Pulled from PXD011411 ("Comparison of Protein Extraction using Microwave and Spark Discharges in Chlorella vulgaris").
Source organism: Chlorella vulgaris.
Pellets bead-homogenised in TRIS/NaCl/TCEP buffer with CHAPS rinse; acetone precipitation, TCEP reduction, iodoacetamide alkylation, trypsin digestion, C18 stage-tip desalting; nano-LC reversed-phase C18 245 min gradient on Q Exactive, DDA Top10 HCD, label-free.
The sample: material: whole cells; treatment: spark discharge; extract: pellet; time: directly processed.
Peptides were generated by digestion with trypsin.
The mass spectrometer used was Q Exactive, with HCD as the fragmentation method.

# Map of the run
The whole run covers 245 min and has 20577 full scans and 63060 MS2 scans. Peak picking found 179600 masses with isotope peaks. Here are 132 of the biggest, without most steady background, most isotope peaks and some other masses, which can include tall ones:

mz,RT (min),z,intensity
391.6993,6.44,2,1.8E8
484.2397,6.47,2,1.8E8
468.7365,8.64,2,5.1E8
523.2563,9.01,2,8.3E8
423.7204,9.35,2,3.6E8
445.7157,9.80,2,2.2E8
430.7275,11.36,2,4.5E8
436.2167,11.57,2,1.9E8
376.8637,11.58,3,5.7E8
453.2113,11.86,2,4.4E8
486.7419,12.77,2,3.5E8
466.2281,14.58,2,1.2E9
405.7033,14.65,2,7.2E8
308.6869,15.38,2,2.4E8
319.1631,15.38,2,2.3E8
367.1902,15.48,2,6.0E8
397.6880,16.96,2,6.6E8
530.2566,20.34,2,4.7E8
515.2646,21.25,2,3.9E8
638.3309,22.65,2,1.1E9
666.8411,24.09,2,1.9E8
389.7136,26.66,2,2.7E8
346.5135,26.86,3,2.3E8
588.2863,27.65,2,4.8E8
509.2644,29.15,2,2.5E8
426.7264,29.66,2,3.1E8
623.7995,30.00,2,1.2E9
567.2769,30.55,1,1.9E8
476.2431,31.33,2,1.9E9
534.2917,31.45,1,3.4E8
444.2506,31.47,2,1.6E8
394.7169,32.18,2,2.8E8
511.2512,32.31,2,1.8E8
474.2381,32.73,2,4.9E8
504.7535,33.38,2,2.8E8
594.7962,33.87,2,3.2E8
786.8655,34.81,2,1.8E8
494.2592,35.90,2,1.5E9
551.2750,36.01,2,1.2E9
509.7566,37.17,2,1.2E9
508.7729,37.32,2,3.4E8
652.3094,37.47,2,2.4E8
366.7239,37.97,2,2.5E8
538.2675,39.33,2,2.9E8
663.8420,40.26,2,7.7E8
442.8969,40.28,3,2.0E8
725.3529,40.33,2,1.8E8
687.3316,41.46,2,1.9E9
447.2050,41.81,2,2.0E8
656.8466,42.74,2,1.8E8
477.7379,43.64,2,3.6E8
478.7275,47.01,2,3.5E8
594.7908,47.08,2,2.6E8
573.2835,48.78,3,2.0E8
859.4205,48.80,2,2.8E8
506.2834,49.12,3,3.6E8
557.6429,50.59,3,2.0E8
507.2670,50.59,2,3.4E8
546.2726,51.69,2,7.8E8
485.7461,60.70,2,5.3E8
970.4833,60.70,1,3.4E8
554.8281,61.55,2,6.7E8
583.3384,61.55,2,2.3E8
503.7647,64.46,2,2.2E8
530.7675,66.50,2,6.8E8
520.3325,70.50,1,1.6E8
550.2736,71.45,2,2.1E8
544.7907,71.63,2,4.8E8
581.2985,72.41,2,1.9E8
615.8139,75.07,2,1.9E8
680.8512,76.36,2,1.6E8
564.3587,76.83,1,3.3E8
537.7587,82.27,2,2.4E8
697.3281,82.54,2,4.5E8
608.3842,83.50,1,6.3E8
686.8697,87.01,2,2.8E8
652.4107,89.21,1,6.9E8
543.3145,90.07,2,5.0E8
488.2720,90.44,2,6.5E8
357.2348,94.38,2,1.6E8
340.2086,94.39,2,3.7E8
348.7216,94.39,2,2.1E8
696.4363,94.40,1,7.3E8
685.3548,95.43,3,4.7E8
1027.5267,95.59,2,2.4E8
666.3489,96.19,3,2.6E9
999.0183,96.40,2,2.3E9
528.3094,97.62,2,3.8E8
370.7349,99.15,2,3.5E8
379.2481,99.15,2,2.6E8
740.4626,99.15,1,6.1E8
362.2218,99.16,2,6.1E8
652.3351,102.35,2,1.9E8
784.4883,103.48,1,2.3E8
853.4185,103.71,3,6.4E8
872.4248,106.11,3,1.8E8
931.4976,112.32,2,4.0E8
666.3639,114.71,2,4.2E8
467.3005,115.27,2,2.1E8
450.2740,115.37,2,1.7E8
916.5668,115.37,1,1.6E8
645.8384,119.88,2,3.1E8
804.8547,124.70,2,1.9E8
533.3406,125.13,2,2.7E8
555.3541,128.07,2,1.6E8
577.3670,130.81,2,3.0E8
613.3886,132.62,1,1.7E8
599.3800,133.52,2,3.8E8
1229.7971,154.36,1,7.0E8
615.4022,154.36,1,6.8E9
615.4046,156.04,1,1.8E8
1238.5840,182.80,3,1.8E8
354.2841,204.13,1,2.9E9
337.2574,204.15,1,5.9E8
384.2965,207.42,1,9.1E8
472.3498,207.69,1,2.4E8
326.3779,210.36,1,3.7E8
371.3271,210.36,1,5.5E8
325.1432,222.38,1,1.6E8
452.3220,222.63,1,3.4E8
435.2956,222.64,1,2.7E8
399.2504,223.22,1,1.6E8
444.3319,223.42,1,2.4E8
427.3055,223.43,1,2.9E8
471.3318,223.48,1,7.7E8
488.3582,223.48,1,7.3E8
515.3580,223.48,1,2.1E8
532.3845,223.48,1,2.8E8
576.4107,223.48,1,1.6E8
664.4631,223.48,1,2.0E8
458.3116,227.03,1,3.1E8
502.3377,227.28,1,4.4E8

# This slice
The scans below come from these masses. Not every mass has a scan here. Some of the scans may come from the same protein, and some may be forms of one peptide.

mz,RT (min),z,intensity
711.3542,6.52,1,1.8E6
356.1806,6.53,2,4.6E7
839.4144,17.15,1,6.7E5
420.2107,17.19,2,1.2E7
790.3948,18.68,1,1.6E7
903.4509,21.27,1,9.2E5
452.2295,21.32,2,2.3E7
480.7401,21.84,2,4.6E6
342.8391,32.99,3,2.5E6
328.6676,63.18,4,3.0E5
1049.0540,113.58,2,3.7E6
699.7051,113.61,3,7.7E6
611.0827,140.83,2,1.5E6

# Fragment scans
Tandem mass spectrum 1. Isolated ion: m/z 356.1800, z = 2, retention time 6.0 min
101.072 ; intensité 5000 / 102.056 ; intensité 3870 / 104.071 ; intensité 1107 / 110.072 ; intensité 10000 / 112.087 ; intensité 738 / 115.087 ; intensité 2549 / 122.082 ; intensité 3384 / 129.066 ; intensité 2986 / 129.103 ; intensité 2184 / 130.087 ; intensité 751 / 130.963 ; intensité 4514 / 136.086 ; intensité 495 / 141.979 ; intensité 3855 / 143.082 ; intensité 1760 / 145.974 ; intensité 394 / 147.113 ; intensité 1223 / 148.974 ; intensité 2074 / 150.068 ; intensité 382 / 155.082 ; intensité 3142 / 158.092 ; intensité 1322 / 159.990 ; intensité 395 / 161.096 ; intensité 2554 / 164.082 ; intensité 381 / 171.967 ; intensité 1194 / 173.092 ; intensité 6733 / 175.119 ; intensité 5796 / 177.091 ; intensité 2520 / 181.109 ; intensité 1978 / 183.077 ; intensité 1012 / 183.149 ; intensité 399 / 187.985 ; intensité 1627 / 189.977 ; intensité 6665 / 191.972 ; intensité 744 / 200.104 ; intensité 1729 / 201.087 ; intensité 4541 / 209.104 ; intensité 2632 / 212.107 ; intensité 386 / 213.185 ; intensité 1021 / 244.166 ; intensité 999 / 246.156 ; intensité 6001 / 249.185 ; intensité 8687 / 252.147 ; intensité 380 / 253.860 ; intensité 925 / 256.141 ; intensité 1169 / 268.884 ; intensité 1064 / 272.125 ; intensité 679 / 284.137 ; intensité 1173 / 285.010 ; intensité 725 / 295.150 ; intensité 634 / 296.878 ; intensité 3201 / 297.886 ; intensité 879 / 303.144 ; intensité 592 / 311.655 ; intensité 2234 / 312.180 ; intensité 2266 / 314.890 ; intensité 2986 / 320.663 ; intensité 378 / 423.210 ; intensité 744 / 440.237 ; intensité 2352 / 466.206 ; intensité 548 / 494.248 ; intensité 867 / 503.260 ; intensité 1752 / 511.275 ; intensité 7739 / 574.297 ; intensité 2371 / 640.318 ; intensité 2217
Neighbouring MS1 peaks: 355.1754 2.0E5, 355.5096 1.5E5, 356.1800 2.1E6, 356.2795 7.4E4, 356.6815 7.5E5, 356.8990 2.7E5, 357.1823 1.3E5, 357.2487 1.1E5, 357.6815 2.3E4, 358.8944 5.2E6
Peak labels: y1 at 175.119 | y2 at 246.156 | y5 at 503.260 | y6 at 574.297 | b2 at 209.104 | b5 at 466.206 | y1-NH3 at 158.092 | a2 at 181.109 | a3 at 252.147 | imm(H) at 110.072 | imm(R-NH3) at 112.087
Suggested sequence: HAAADAR
Probability correct: 0.90
Protein: Uncharacterized protein (D9Q98_008180, A0A9D4YSZ8)

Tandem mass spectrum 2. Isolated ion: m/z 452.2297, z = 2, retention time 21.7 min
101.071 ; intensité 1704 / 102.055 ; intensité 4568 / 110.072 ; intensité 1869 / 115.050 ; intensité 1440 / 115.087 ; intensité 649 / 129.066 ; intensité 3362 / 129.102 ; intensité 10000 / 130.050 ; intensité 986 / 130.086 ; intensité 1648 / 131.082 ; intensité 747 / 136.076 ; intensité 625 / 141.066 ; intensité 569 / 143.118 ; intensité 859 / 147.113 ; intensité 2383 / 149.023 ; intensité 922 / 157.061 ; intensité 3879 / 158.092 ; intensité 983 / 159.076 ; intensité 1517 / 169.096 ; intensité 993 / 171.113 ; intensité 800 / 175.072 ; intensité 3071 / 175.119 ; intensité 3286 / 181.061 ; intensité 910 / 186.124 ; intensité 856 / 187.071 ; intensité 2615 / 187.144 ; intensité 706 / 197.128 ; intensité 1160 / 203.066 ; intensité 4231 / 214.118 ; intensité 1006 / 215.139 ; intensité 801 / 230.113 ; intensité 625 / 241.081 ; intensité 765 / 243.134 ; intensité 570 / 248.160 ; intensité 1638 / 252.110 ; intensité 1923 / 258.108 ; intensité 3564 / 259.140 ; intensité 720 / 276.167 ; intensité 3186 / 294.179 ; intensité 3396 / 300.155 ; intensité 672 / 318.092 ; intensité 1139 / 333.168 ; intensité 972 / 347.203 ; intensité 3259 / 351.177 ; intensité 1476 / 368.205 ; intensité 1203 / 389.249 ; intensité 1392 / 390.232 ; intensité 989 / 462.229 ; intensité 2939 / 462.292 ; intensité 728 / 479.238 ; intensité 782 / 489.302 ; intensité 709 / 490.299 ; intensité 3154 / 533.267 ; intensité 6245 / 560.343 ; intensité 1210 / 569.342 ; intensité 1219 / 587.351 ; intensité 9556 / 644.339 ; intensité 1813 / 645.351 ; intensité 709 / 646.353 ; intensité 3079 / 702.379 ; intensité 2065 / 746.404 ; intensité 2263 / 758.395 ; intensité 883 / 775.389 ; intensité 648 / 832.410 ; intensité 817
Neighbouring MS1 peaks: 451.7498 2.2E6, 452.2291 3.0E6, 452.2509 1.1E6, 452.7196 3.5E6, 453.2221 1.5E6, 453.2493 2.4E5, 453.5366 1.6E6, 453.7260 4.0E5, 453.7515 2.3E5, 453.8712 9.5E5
Peak labels: y1 at 175.119 | y2 at 276.167 | y3 at 347.203 | y4 at 462.229 | y5 at 533.267 | y6 at 646.353 | y7 at 775.389 | y8 at 832.410 | b2 at 129.066 | b3 at 258.108 | y1-NH3 at 158.092 | y2-NH3 at 259.140 | a2 at 101.071 | a3 at 230.113 | internal GEL at 300.155 | imm(E) at 102.055
Suggested sequence: AGELADATR
Probability correct: 0.99
Protein: Uncharacterized protein (D9Q98_008180, A0A9D4YSZ8)
Apparently also in the isolation window: SDDPTLTR, 2+, precursor 452.72. Ions: b2 at 203.066 | b3 at 318.092 | y3 at 389.249 | y4 at 490.299 | y5 at 587.351 | y6 at 702.379

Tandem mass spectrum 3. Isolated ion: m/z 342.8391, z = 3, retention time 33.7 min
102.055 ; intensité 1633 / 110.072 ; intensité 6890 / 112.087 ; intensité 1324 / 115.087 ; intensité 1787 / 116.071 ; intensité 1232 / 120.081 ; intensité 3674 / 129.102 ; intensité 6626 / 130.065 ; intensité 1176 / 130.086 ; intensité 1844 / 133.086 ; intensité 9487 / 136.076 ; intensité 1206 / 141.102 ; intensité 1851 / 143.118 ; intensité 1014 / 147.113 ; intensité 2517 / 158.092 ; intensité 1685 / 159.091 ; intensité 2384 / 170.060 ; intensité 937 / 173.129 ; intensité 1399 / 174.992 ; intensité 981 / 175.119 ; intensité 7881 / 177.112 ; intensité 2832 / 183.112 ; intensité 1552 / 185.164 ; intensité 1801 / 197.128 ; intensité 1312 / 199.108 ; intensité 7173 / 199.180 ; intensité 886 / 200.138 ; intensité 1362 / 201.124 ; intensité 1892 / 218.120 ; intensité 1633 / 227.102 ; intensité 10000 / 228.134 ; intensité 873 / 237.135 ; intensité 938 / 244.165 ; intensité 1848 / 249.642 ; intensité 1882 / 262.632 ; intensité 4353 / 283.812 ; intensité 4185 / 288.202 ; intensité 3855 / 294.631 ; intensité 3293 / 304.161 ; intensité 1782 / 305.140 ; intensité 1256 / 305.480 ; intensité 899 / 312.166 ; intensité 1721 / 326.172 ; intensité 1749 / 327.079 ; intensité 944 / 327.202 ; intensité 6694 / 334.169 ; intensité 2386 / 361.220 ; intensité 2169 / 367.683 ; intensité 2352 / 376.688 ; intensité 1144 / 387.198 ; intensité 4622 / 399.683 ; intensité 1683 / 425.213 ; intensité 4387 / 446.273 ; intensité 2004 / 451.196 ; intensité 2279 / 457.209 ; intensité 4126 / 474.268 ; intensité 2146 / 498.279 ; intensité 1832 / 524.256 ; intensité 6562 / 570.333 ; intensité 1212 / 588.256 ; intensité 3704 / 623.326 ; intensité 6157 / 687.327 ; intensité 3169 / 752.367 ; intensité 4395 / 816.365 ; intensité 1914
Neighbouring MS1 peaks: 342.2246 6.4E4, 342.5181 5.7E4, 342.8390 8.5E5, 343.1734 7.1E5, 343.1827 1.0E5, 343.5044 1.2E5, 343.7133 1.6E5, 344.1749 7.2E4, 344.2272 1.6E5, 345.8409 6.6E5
Peak labels: y1 at 175.119 | y2 at 304.161 | y3 at 451.196 | y4 at 588.256 | y4++ at 294.631 | y5 at 687.327 | y6 at 816.365 | y7++ at 457.209 | y1-NH3 at 158.092 | y3-CH4SO at 387.198 | y4-CH4SO at 524.256 | y4-CH4SO++ at 262.632 | y5-CH4SO at 623.326 | y6-CH4SO at 752.367 | y6-H2O++ at 399.683 | y7-CH4SO++ at 425.213 | internal PEV at 326.172 | imm(E) at 102.055 | imm(H) at 110.072 | imm(R-NH3) at 112.087
Suggested sequence: LPEVHM(ox)ER
Probability correct: 0.99
Protein: Uncharacterized protein (D9Q98_008180, A0A9D4YSZ8)

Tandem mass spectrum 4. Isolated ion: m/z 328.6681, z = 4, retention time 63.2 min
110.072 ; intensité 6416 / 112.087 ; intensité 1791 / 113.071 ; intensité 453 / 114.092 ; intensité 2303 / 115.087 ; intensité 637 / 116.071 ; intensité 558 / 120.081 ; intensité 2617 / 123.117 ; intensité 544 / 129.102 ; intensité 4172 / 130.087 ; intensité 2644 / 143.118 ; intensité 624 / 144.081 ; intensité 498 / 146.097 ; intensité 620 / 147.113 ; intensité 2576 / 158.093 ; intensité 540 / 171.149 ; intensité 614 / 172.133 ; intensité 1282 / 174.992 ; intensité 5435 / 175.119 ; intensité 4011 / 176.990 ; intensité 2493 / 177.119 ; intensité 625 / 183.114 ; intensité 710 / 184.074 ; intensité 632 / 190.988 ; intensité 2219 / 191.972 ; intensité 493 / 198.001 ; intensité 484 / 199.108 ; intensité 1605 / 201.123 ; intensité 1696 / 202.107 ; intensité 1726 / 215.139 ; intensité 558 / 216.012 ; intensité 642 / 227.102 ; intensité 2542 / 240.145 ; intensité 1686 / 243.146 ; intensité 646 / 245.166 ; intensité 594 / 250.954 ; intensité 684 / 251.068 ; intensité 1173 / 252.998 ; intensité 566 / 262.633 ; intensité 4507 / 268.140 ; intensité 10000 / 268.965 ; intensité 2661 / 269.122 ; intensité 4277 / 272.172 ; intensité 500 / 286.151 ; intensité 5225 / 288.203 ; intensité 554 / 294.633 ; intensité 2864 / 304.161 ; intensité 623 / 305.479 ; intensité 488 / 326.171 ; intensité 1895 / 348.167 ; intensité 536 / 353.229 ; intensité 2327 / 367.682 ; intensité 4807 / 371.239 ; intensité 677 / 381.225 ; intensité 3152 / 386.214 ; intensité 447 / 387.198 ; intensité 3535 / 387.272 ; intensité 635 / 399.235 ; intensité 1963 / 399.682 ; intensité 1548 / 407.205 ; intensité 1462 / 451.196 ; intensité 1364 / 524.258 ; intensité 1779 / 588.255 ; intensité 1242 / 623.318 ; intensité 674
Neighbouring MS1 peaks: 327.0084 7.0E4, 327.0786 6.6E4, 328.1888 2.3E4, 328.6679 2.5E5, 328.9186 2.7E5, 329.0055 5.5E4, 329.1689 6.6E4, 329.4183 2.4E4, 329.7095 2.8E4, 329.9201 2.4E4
Against scan 3, this peptide measures about 285.15 Da heavier. Recurring here: scan 3's y1, y2, y3, y4 and y4++.
Peak labels: y1 at 175.119 | y2 at 304.161 | y3 at 451.196 | y4 at 588.255 | y4++ at 294.633 | b2 at 286.151 | b3 at 399.235 | y1-NH3 at 158.093 | y3-CH4SO at 387.198 | y4-CH4SO at 524.258 | y4-CH4SO++ at 262.633 | y6-H2O++ at 399.682 | b2-H2O at 268.140 | b2-NH3 at 269.122 | b3-H2O at 381.225 | a3 at 371.239 | internal PEV at 326.171 | imm(H) at 110.072 | imm(R-NH3) at 112.087
Suggested sequence: ERLPEVHM(ox)ER
Probability correct: 0.99
Protein: Uncharacterized protein (D9Q98_008180, A0A9D4YSZ8)

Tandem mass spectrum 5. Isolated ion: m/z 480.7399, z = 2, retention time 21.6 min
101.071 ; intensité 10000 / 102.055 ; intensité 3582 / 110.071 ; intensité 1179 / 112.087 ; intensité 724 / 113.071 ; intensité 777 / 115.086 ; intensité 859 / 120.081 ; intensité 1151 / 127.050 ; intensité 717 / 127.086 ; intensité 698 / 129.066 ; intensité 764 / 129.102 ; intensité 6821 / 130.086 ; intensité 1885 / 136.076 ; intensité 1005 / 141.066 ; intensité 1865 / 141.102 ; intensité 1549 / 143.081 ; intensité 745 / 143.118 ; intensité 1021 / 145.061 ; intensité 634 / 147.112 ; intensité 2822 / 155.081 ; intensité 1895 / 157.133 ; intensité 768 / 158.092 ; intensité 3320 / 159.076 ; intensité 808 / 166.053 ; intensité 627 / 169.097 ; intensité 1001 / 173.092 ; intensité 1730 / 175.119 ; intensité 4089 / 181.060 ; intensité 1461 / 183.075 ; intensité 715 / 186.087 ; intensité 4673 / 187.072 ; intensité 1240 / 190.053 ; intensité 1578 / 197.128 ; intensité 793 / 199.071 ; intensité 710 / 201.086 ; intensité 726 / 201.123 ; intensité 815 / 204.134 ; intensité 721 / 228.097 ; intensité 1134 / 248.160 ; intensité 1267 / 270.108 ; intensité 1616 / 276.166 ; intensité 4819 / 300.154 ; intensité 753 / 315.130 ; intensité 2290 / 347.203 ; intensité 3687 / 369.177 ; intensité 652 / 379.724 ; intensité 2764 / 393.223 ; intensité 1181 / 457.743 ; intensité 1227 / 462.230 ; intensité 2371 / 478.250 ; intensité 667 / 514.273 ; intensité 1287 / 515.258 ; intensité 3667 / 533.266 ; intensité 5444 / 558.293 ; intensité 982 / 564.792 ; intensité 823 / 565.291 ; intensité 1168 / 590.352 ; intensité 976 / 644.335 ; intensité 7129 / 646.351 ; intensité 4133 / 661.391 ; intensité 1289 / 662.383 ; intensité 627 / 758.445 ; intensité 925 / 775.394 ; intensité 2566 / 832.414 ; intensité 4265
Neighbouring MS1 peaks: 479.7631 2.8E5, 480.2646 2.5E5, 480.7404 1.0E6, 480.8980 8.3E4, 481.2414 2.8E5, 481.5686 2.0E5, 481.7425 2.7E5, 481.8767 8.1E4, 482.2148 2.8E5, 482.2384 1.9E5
Against scan 2, the neutral mass is about 57.02 Da heavier. The peaks in common include scan 2's y1, y2, y3, y4, y5, y6, y7 and y8. Shifted by that mass: scan 2's b2 to 186.087, b3 to 315.130.
Peak labels: y1 at 175.119 | y2 at 276.166 | y3 at 347.203 | y4 at 462.230 | y5 at 533.266 | y6 at 646.351 | y7 at 775.394 | y8 at 832.414 | b1 at 129.066 | b2 at 186.087 | b3 at 315.130 | y5-H2O at 515.258 | a1 at 101.071 | a2 at 158.092 | internal AT-H2O at 155.081 | internal GE-CO at 159.076 | internal AT at 173.092 | internal GE at 187.072 | internal GEL at 300.154 | imm(E) at 102.055 | imm(R-NH3) at 112.087
Suggested sequence: (cam)-AGELADATR
Probability correct: 0.90
Protein: Uncharacterized protein (D9Q98_008180, A0A9D4YSZ8)

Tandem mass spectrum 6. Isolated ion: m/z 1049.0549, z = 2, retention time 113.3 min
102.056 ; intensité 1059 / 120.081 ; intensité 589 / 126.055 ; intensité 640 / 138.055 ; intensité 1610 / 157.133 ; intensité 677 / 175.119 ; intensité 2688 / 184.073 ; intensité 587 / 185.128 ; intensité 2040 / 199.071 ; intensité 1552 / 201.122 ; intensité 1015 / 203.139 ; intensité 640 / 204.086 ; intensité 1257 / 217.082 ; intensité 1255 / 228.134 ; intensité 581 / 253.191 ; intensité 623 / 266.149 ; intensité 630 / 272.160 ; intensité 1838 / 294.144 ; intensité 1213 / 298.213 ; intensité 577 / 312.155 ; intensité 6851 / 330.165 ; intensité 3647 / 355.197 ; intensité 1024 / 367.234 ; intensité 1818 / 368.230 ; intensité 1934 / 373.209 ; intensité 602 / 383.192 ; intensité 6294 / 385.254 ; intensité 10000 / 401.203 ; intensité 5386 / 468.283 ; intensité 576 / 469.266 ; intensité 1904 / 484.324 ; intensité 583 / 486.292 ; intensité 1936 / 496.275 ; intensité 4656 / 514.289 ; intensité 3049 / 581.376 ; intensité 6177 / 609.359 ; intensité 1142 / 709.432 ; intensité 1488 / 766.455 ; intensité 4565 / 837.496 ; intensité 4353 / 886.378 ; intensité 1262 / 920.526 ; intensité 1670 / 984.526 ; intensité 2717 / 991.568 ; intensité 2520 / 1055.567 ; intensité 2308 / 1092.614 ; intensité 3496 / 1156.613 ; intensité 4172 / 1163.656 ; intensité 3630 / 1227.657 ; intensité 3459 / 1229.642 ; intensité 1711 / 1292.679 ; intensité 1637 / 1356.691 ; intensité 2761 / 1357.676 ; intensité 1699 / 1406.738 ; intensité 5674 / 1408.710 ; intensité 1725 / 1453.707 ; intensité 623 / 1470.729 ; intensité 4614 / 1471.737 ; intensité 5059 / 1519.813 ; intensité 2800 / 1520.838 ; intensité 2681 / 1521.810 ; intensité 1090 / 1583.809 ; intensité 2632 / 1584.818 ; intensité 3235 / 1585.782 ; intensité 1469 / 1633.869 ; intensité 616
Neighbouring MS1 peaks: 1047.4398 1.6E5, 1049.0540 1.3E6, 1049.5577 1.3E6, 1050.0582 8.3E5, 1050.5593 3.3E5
Peak labels: y1 at 175.119 | y3 at 385.254 | y4 at 484.324 | y5 at 581.376 | y7 at 709.432 | y8 at 766.455 | y9 at 837.496 | y10 at 984.526 | y11 at 1055.567 | y12 at 1156.613 | y13 at 1227.657 | y14 at 1356.691 | y15 at 1470.729 | y16 at 1583.809 | b2 at 217.082 | b3 at 330.165 | b4 at 401.203 | b5 at 514.289 | y3-NH3 at 368.230 | y10-CH4SO at 920.526 | y11-CH4SO at 991.568 | y12-CH4SO at 1092.614 | y13-CH4SO at 1163.656 | y15-CH4SO at 1406.738 | y15-NH3 at 1453.707 | y16-CH4SO at 1519.813 | b2-H2O at 199.071 | b3-H2O at 312.155 | b4-H2O at 383.192 | b5-H2O at 496.275 | b6-H2O at 609.359 | a1 at 102.056 | a4 at 373.209 | a5 at 486.292 | internal LA-CO at 157.133 | internal LA at 185.128 | internal SL at 201.122 | internal LN at 228.134 | internal SLA at 272.160 | internal LAL at 298.213 | y15 isotope at 1471.737 | y16 isotope at 1584.818
Suggested sequence: ESLALLNEATAM(ox)AGGAPVPIR
Probability correct: 0.99
Protein: Uncharacterized protein (D9Q98_008180, A0A9D4YSZ8)

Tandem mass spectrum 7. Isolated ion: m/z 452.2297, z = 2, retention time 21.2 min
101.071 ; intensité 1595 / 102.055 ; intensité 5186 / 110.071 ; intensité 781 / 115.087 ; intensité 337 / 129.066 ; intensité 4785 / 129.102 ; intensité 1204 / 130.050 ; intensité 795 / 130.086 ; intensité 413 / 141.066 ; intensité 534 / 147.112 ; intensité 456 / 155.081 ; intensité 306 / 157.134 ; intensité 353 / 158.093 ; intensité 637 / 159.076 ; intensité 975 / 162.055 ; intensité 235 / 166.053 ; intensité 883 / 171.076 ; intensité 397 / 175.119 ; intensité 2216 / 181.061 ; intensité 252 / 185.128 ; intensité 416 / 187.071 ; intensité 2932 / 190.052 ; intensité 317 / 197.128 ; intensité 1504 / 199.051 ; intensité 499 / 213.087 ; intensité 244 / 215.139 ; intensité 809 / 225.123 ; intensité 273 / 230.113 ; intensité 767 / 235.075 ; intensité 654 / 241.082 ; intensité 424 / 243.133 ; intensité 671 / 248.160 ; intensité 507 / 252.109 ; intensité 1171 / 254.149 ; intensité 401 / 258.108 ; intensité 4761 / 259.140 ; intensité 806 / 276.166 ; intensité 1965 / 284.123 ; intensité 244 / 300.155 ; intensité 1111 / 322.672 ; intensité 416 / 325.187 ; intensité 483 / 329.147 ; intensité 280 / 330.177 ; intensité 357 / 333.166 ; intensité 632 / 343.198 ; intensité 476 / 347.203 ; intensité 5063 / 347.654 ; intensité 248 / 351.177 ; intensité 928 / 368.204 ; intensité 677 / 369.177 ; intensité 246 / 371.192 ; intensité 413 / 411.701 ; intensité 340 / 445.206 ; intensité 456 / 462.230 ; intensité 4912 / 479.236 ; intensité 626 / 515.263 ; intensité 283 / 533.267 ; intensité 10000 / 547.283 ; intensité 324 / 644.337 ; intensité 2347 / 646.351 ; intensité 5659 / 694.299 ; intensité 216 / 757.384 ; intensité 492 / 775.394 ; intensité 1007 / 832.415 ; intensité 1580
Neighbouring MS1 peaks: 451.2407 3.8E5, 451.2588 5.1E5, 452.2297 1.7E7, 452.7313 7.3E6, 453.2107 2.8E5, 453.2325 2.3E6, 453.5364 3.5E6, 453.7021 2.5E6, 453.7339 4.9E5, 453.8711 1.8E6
Same precursor as scan 2. The peaks in common include that scan's y1, y2, y3, y4, y5, y6, y7 and y8.
Peak labels: y1 at 175.119 | y2 at 276.166 | y3 at 347.203 | y4 at 462.230 | y5 at 533.267 | y6 at 646.351 | y7 at 775.394 | y8 at 832.415 | b2 at 129.066 | b3 at 258.108 | b4 at 371.192 | y1-NH3 at 158.093 | y2-NH3 at 259.140 | y3-NH3 at 330.177 | y4-NH3 at 445.206 | y7-H2O at 757.384 | a2 at 101.071 | a3 at 230.113 | a4 at 343.198 | internal LA-CO at 157.134 | internal GE-CO at 159.076 | internal LA at 185.128 | internal GE at 187.071 | internal EL-CO at 215.139 | internal EL-H2O at 225.123 | internal EL at 243.133 | internal GEL at 300.155 | imm(E) at 102.055
Suggested sequence: AGELADATR
Probability correct: 0.99
Protein: Uncharacterized protein (D9Q98_008180, A0A9D4YSZ8)

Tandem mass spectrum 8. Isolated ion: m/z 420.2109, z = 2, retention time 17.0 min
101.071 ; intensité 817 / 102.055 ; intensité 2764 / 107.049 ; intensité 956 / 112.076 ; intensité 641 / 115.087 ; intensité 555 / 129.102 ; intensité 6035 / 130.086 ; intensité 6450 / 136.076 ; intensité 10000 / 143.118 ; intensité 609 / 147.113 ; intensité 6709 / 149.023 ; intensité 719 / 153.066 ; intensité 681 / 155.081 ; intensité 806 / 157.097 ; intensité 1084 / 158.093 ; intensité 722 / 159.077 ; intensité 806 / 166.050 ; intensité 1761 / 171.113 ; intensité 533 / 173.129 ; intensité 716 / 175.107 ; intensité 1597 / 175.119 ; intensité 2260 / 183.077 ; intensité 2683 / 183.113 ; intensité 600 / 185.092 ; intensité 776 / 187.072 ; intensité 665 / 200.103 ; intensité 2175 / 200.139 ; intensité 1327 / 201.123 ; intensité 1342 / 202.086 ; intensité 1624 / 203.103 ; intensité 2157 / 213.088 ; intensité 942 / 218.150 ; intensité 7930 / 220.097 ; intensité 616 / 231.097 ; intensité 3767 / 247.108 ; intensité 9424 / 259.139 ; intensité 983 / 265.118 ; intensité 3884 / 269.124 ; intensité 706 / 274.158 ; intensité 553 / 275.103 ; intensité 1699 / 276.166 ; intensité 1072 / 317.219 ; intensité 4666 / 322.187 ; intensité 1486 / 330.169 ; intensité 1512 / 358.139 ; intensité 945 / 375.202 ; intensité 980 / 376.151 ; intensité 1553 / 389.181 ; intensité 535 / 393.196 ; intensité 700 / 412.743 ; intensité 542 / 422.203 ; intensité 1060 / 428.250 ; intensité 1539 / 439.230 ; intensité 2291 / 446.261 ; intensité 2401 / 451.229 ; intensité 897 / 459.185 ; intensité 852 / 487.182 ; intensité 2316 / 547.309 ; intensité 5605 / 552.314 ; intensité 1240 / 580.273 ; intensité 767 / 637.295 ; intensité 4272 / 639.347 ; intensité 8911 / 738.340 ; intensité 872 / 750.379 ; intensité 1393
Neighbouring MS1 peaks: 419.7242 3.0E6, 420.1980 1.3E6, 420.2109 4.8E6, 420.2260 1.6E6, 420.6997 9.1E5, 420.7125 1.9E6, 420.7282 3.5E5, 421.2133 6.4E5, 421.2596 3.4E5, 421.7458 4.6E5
Peak labels: y1 at 147.113 | y2 at 218.150 | y3 at 317.219 | y4 at 446.261 | y5 at 547.309 | y5++ at 274.158 | y1-H2O at 129.102 | y1-NH3 at 130.086 | y2-H2O at 200.139 | y2-NH3 at 201.123 | y4-H2O at 428.250 | b2-H2O at 275.103 | b3-H2O at 376.151 | a1 at 102.055 | a2 at 265.118 | internal VA-CO at 143.118 | internal VA at 171.113 | internal TE-CO at 203.103 | internal TE-H2O at 213.088 | internal TE at 231.097 | imm(Y) at 136.076
Suggested sequence: EYTEVAK
Probability correct: 0.98
Protein: Uncharacterized protein (D9Q98_008180, A0A9D4YSZ8)

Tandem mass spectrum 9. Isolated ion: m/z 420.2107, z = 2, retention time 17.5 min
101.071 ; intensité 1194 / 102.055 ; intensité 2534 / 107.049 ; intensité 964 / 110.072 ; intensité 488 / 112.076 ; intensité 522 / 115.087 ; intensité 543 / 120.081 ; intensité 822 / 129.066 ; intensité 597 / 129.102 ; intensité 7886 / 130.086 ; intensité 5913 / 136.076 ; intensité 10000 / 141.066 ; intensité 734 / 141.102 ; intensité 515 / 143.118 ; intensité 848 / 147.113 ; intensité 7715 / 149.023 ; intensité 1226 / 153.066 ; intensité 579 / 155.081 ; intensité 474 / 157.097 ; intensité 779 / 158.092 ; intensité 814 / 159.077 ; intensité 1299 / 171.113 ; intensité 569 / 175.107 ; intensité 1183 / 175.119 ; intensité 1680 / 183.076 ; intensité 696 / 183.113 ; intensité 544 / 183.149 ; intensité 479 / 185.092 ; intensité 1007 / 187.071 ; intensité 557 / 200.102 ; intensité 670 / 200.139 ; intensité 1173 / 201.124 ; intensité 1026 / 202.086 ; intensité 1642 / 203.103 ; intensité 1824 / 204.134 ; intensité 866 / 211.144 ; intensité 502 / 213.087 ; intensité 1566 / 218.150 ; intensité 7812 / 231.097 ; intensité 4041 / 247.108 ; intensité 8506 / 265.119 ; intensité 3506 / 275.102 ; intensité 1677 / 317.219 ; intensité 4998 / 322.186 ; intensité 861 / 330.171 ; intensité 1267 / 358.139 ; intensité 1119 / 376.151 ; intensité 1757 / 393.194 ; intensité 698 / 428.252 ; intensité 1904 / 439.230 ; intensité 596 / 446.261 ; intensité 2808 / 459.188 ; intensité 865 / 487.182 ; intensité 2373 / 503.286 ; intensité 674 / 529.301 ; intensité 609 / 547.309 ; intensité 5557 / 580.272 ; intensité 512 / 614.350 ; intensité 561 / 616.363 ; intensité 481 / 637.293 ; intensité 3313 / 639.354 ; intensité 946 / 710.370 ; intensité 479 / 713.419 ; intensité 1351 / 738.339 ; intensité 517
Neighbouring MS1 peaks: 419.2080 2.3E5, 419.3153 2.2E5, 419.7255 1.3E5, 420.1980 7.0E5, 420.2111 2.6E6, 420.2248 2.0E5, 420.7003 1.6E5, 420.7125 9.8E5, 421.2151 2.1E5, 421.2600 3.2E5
Same precursor as scan 8. Shared peaks include scan 8's y1, y2, y3, y4 and y5.
Peak labels: y1 at 147.113 | y2 at 218.150 | y3 at 317.219 | y4 at 446.261 | y5 at 547.309 | y6 at 710.370 | y1-H2O at 129.102 | y1-NH3 at 130.086 | y2-H2O at 200.139 | y2-NH3 at 201.124 | y4-H2O at 428.252 | y5-H2O at 529.301 | b2-H2O at 275.102 | b3-H2O at 376.151 | a1 at 102.055 | a2 at 265.119 | internal VA-CO at 143.118 | internal VA at 171.113 | internal TE-CO at 203.103 | internal TE-H2O at 213.087 | internal TE at 231.097 | imm(Y) at 136.076
Suggested sequence: EYTEVAK
Probability correct: 0.99
Protein: Uncharacterized protein (D9Q98_008180, A0A9D4YSZ8)

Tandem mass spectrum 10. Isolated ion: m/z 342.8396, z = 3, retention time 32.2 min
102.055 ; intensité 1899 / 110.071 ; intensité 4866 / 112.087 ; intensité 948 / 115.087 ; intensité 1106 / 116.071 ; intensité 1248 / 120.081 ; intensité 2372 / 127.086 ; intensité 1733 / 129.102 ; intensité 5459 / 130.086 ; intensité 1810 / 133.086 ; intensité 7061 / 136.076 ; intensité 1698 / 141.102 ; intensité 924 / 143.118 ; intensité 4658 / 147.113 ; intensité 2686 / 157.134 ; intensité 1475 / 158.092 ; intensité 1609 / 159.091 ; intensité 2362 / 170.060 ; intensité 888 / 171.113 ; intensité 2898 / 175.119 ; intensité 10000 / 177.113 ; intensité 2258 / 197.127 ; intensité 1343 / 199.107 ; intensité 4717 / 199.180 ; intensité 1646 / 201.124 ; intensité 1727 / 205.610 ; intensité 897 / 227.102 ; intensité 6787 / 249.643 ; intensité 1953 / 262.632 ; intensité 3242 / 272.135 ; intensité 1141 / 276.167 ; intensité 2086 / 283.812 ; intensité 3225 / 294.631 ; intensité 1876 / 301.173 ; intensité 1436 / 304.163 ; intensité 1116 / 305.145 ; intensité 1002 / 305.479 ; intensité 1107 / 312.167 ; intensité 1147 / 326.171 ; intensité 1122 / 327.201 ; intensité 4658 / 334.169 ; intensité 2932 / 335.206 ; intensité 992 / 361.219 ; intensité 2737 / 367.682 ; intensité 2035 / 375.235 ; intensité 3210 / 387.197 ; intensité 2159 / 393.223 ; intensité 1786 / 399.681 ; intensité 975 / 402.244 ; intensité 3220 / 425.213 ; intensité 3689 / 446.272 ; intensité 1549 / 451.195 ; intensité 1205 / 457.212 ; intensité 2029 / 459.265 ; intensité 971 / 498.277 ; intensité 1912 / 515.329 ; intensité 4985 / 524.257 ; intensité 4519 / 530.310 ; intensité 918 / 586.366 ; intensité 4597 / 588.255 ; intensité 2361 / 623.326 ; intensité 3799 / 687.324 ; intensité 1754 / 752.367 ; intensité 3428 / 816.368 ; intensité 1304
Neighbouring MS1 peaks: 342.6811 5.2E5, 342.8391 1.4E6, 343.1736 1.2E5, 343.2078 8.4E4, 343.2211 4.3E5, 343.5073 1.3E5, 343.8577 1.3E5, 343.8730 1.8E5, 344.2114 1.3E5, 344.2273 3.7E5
The same precursor as scan 3, but 2 min earlier. Shared peaks include that scan's y1, y2, y3, y4, y4++, y5, y6 and y7++.
Peak labels: y1 at 175.119 | y2 at 304.163 | y3 at 451.195 | y4 at 588.255 | y4++ at 294.631 | y5 at 687.324 | y6 at 816.368 | y7++ at 457.212 | y7+++ at 305.145 | y1-NH3 at 158.092 | y3-CH4SO at 387.197 | y4-CH4SO at 524.257 | y4-CH4SO++ at 262.632 | y5-CH4SO at 623.326 | y6-CH4SO at 752.367 | y6-H2O++ at 399.681 | y7-CH4SO++ at 425.213 | imm(E) at 102.055 | imm(H) at 110.071 | imm(R-NH3) at 112.087 | y7+++ isotope at 305.479
Suggested sequence: LPEVHM(ox)ER
Probability correct: 0.99
Protein: Uncharacterized protein (D9Q98_008180, A0A9D4YSZ8)

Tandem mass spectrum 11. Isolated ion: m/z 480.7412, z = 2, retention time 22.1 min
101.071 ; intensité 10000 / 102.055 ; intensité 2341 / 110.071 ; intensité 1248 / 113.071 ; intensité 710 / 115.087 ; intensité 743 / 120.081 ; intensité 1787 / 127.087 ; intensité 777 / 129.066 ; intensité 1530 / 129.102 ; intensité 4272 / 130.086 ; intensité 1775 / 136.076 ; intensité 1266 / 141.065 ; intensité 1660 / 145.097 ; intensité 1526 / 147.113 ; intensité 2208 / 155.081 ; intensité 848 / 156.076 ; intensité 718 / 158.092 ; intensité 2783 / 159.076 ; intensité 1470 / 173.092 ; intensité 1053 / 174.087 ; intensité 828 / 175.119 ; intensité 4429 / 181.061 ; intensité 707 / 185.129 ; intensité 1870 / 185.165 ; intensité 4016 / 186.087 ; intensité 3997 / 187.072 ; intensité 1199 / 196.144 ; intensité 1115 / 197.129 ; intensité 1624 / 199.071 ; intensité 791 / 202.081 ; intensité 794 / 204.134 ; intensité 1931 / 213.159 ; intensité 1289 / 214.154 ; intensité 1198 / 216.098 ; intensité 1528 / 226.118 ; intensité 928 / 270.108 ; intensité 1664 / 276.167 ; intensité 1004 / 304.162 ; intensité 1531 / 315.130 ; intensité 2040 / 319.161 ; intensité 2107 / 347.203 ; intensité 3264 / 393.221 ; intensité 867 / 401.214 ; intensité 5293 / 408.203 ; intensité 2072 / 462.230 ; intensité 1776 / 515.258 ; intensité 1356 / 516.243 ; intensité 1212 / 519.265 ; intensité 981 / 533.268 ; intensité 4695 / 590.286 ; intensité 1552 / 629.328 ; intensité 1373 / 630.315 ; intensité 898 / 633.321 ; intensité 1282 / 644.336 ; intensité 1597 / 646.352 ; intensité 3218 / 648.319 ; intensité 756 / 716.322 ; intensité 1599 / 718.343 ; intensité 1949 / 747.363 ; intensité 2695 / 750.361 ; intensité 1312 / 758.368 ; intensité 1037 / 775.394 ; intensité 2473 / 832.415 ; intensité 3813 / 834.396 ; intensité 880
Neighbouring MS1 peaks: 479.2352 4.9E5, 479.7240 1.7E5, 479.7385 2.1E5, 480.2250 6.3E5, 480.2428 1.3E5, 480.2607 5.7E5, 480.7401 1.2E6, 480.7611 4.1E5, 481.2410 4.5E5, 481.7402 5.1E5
The same precursor as scan 5. The peaks in common include that scan's y1, y2, y3, y4, y5, y6, y7 and y8.
Peak labels: y1 at 175.119 | y2 at 276.167 | y3 at 347.203 | y4 at 462.230 | y5 at 533.268 | y6 at 646.352 | y7 at 775.394 | y8 at 832.415 | b1 at 129.066 | b2 at 186.087 | b3 at 315.130 | y5-H2O at 515.258 | y5-NH3 at 516.243 | y6-NH3 at 629.328 | y7-NH3 at 758.368 | a1 at 101.071 | a2 at 158.092 | internal AT-CO at 145.097 | internal AT-H2O at 155.081 | internal GE-CO at 159.076 | internal AT at 173.092 | internal LA at 185.129 | internal GE at 187.072 | imm(E) at 102.055
Suggested sequence: (cam)-AGELADATR
Probability correct: 0.90
Protein: Uncharacterized protein (D9Q98_008180, A0A9D4YSZ8)

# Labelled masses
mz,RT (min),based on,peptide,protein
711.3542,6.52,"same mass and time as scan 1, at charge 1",HAAADAR,Uncharacterized protein (A0A9D4YSZ8)
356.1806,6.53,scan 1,HAAADAR,Uncharacterized protein (A0A9D4YSZ8)
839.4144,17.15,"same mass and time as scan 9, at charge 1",EYTEVAK,Uncharacterized protein (A0A9D4YSZ8)
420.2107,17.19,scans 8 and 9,EYTEVAK,Uncharacterized protein (A0A9D4YSZ8)
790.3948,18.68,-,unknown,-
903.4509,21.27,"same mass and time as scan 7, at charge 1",AGELADATR,Uncharacterized protein (A0A9D4YSZ8)
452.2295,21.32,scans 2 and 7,AGELADATR,Uncharacterized protein (A0A9D4YSZ8)
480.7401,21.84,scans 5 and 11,(cam)-AGELADATR,Uncharacterized protein (A0A9D4YSZ8)
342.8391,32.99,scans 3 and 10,LPEVHM(ox)ER,Uncharacterized protein (A0A9D4YSZ8)
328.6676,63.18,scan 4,ERLPEVHM(ox)ER,Uncharacterized protein (A0A9D4YSZ8)
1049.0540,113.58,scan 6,ESLALLNEATAM(ox)AGGAPVPIR,Uncharacterized protein (A0A9D4YSZ8)
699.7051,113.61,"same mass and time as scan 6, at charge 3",ESLALLNEATAM(ox)AGGAPVPIR,Uncharacterized protein (A0A9D4YSZ8)
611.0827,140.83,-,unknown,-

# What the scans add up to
- Scans 1, 2, 3, 4, 5, 6, 7, 8, 9, 10 and 11: 6 peptides of Uncharacterized protein (D9Q98_008180, A0A9D4YSZ8). These scans cover residues 201-207, 210-218, 230-236, 259-268 and 277-297 of its 764 residues.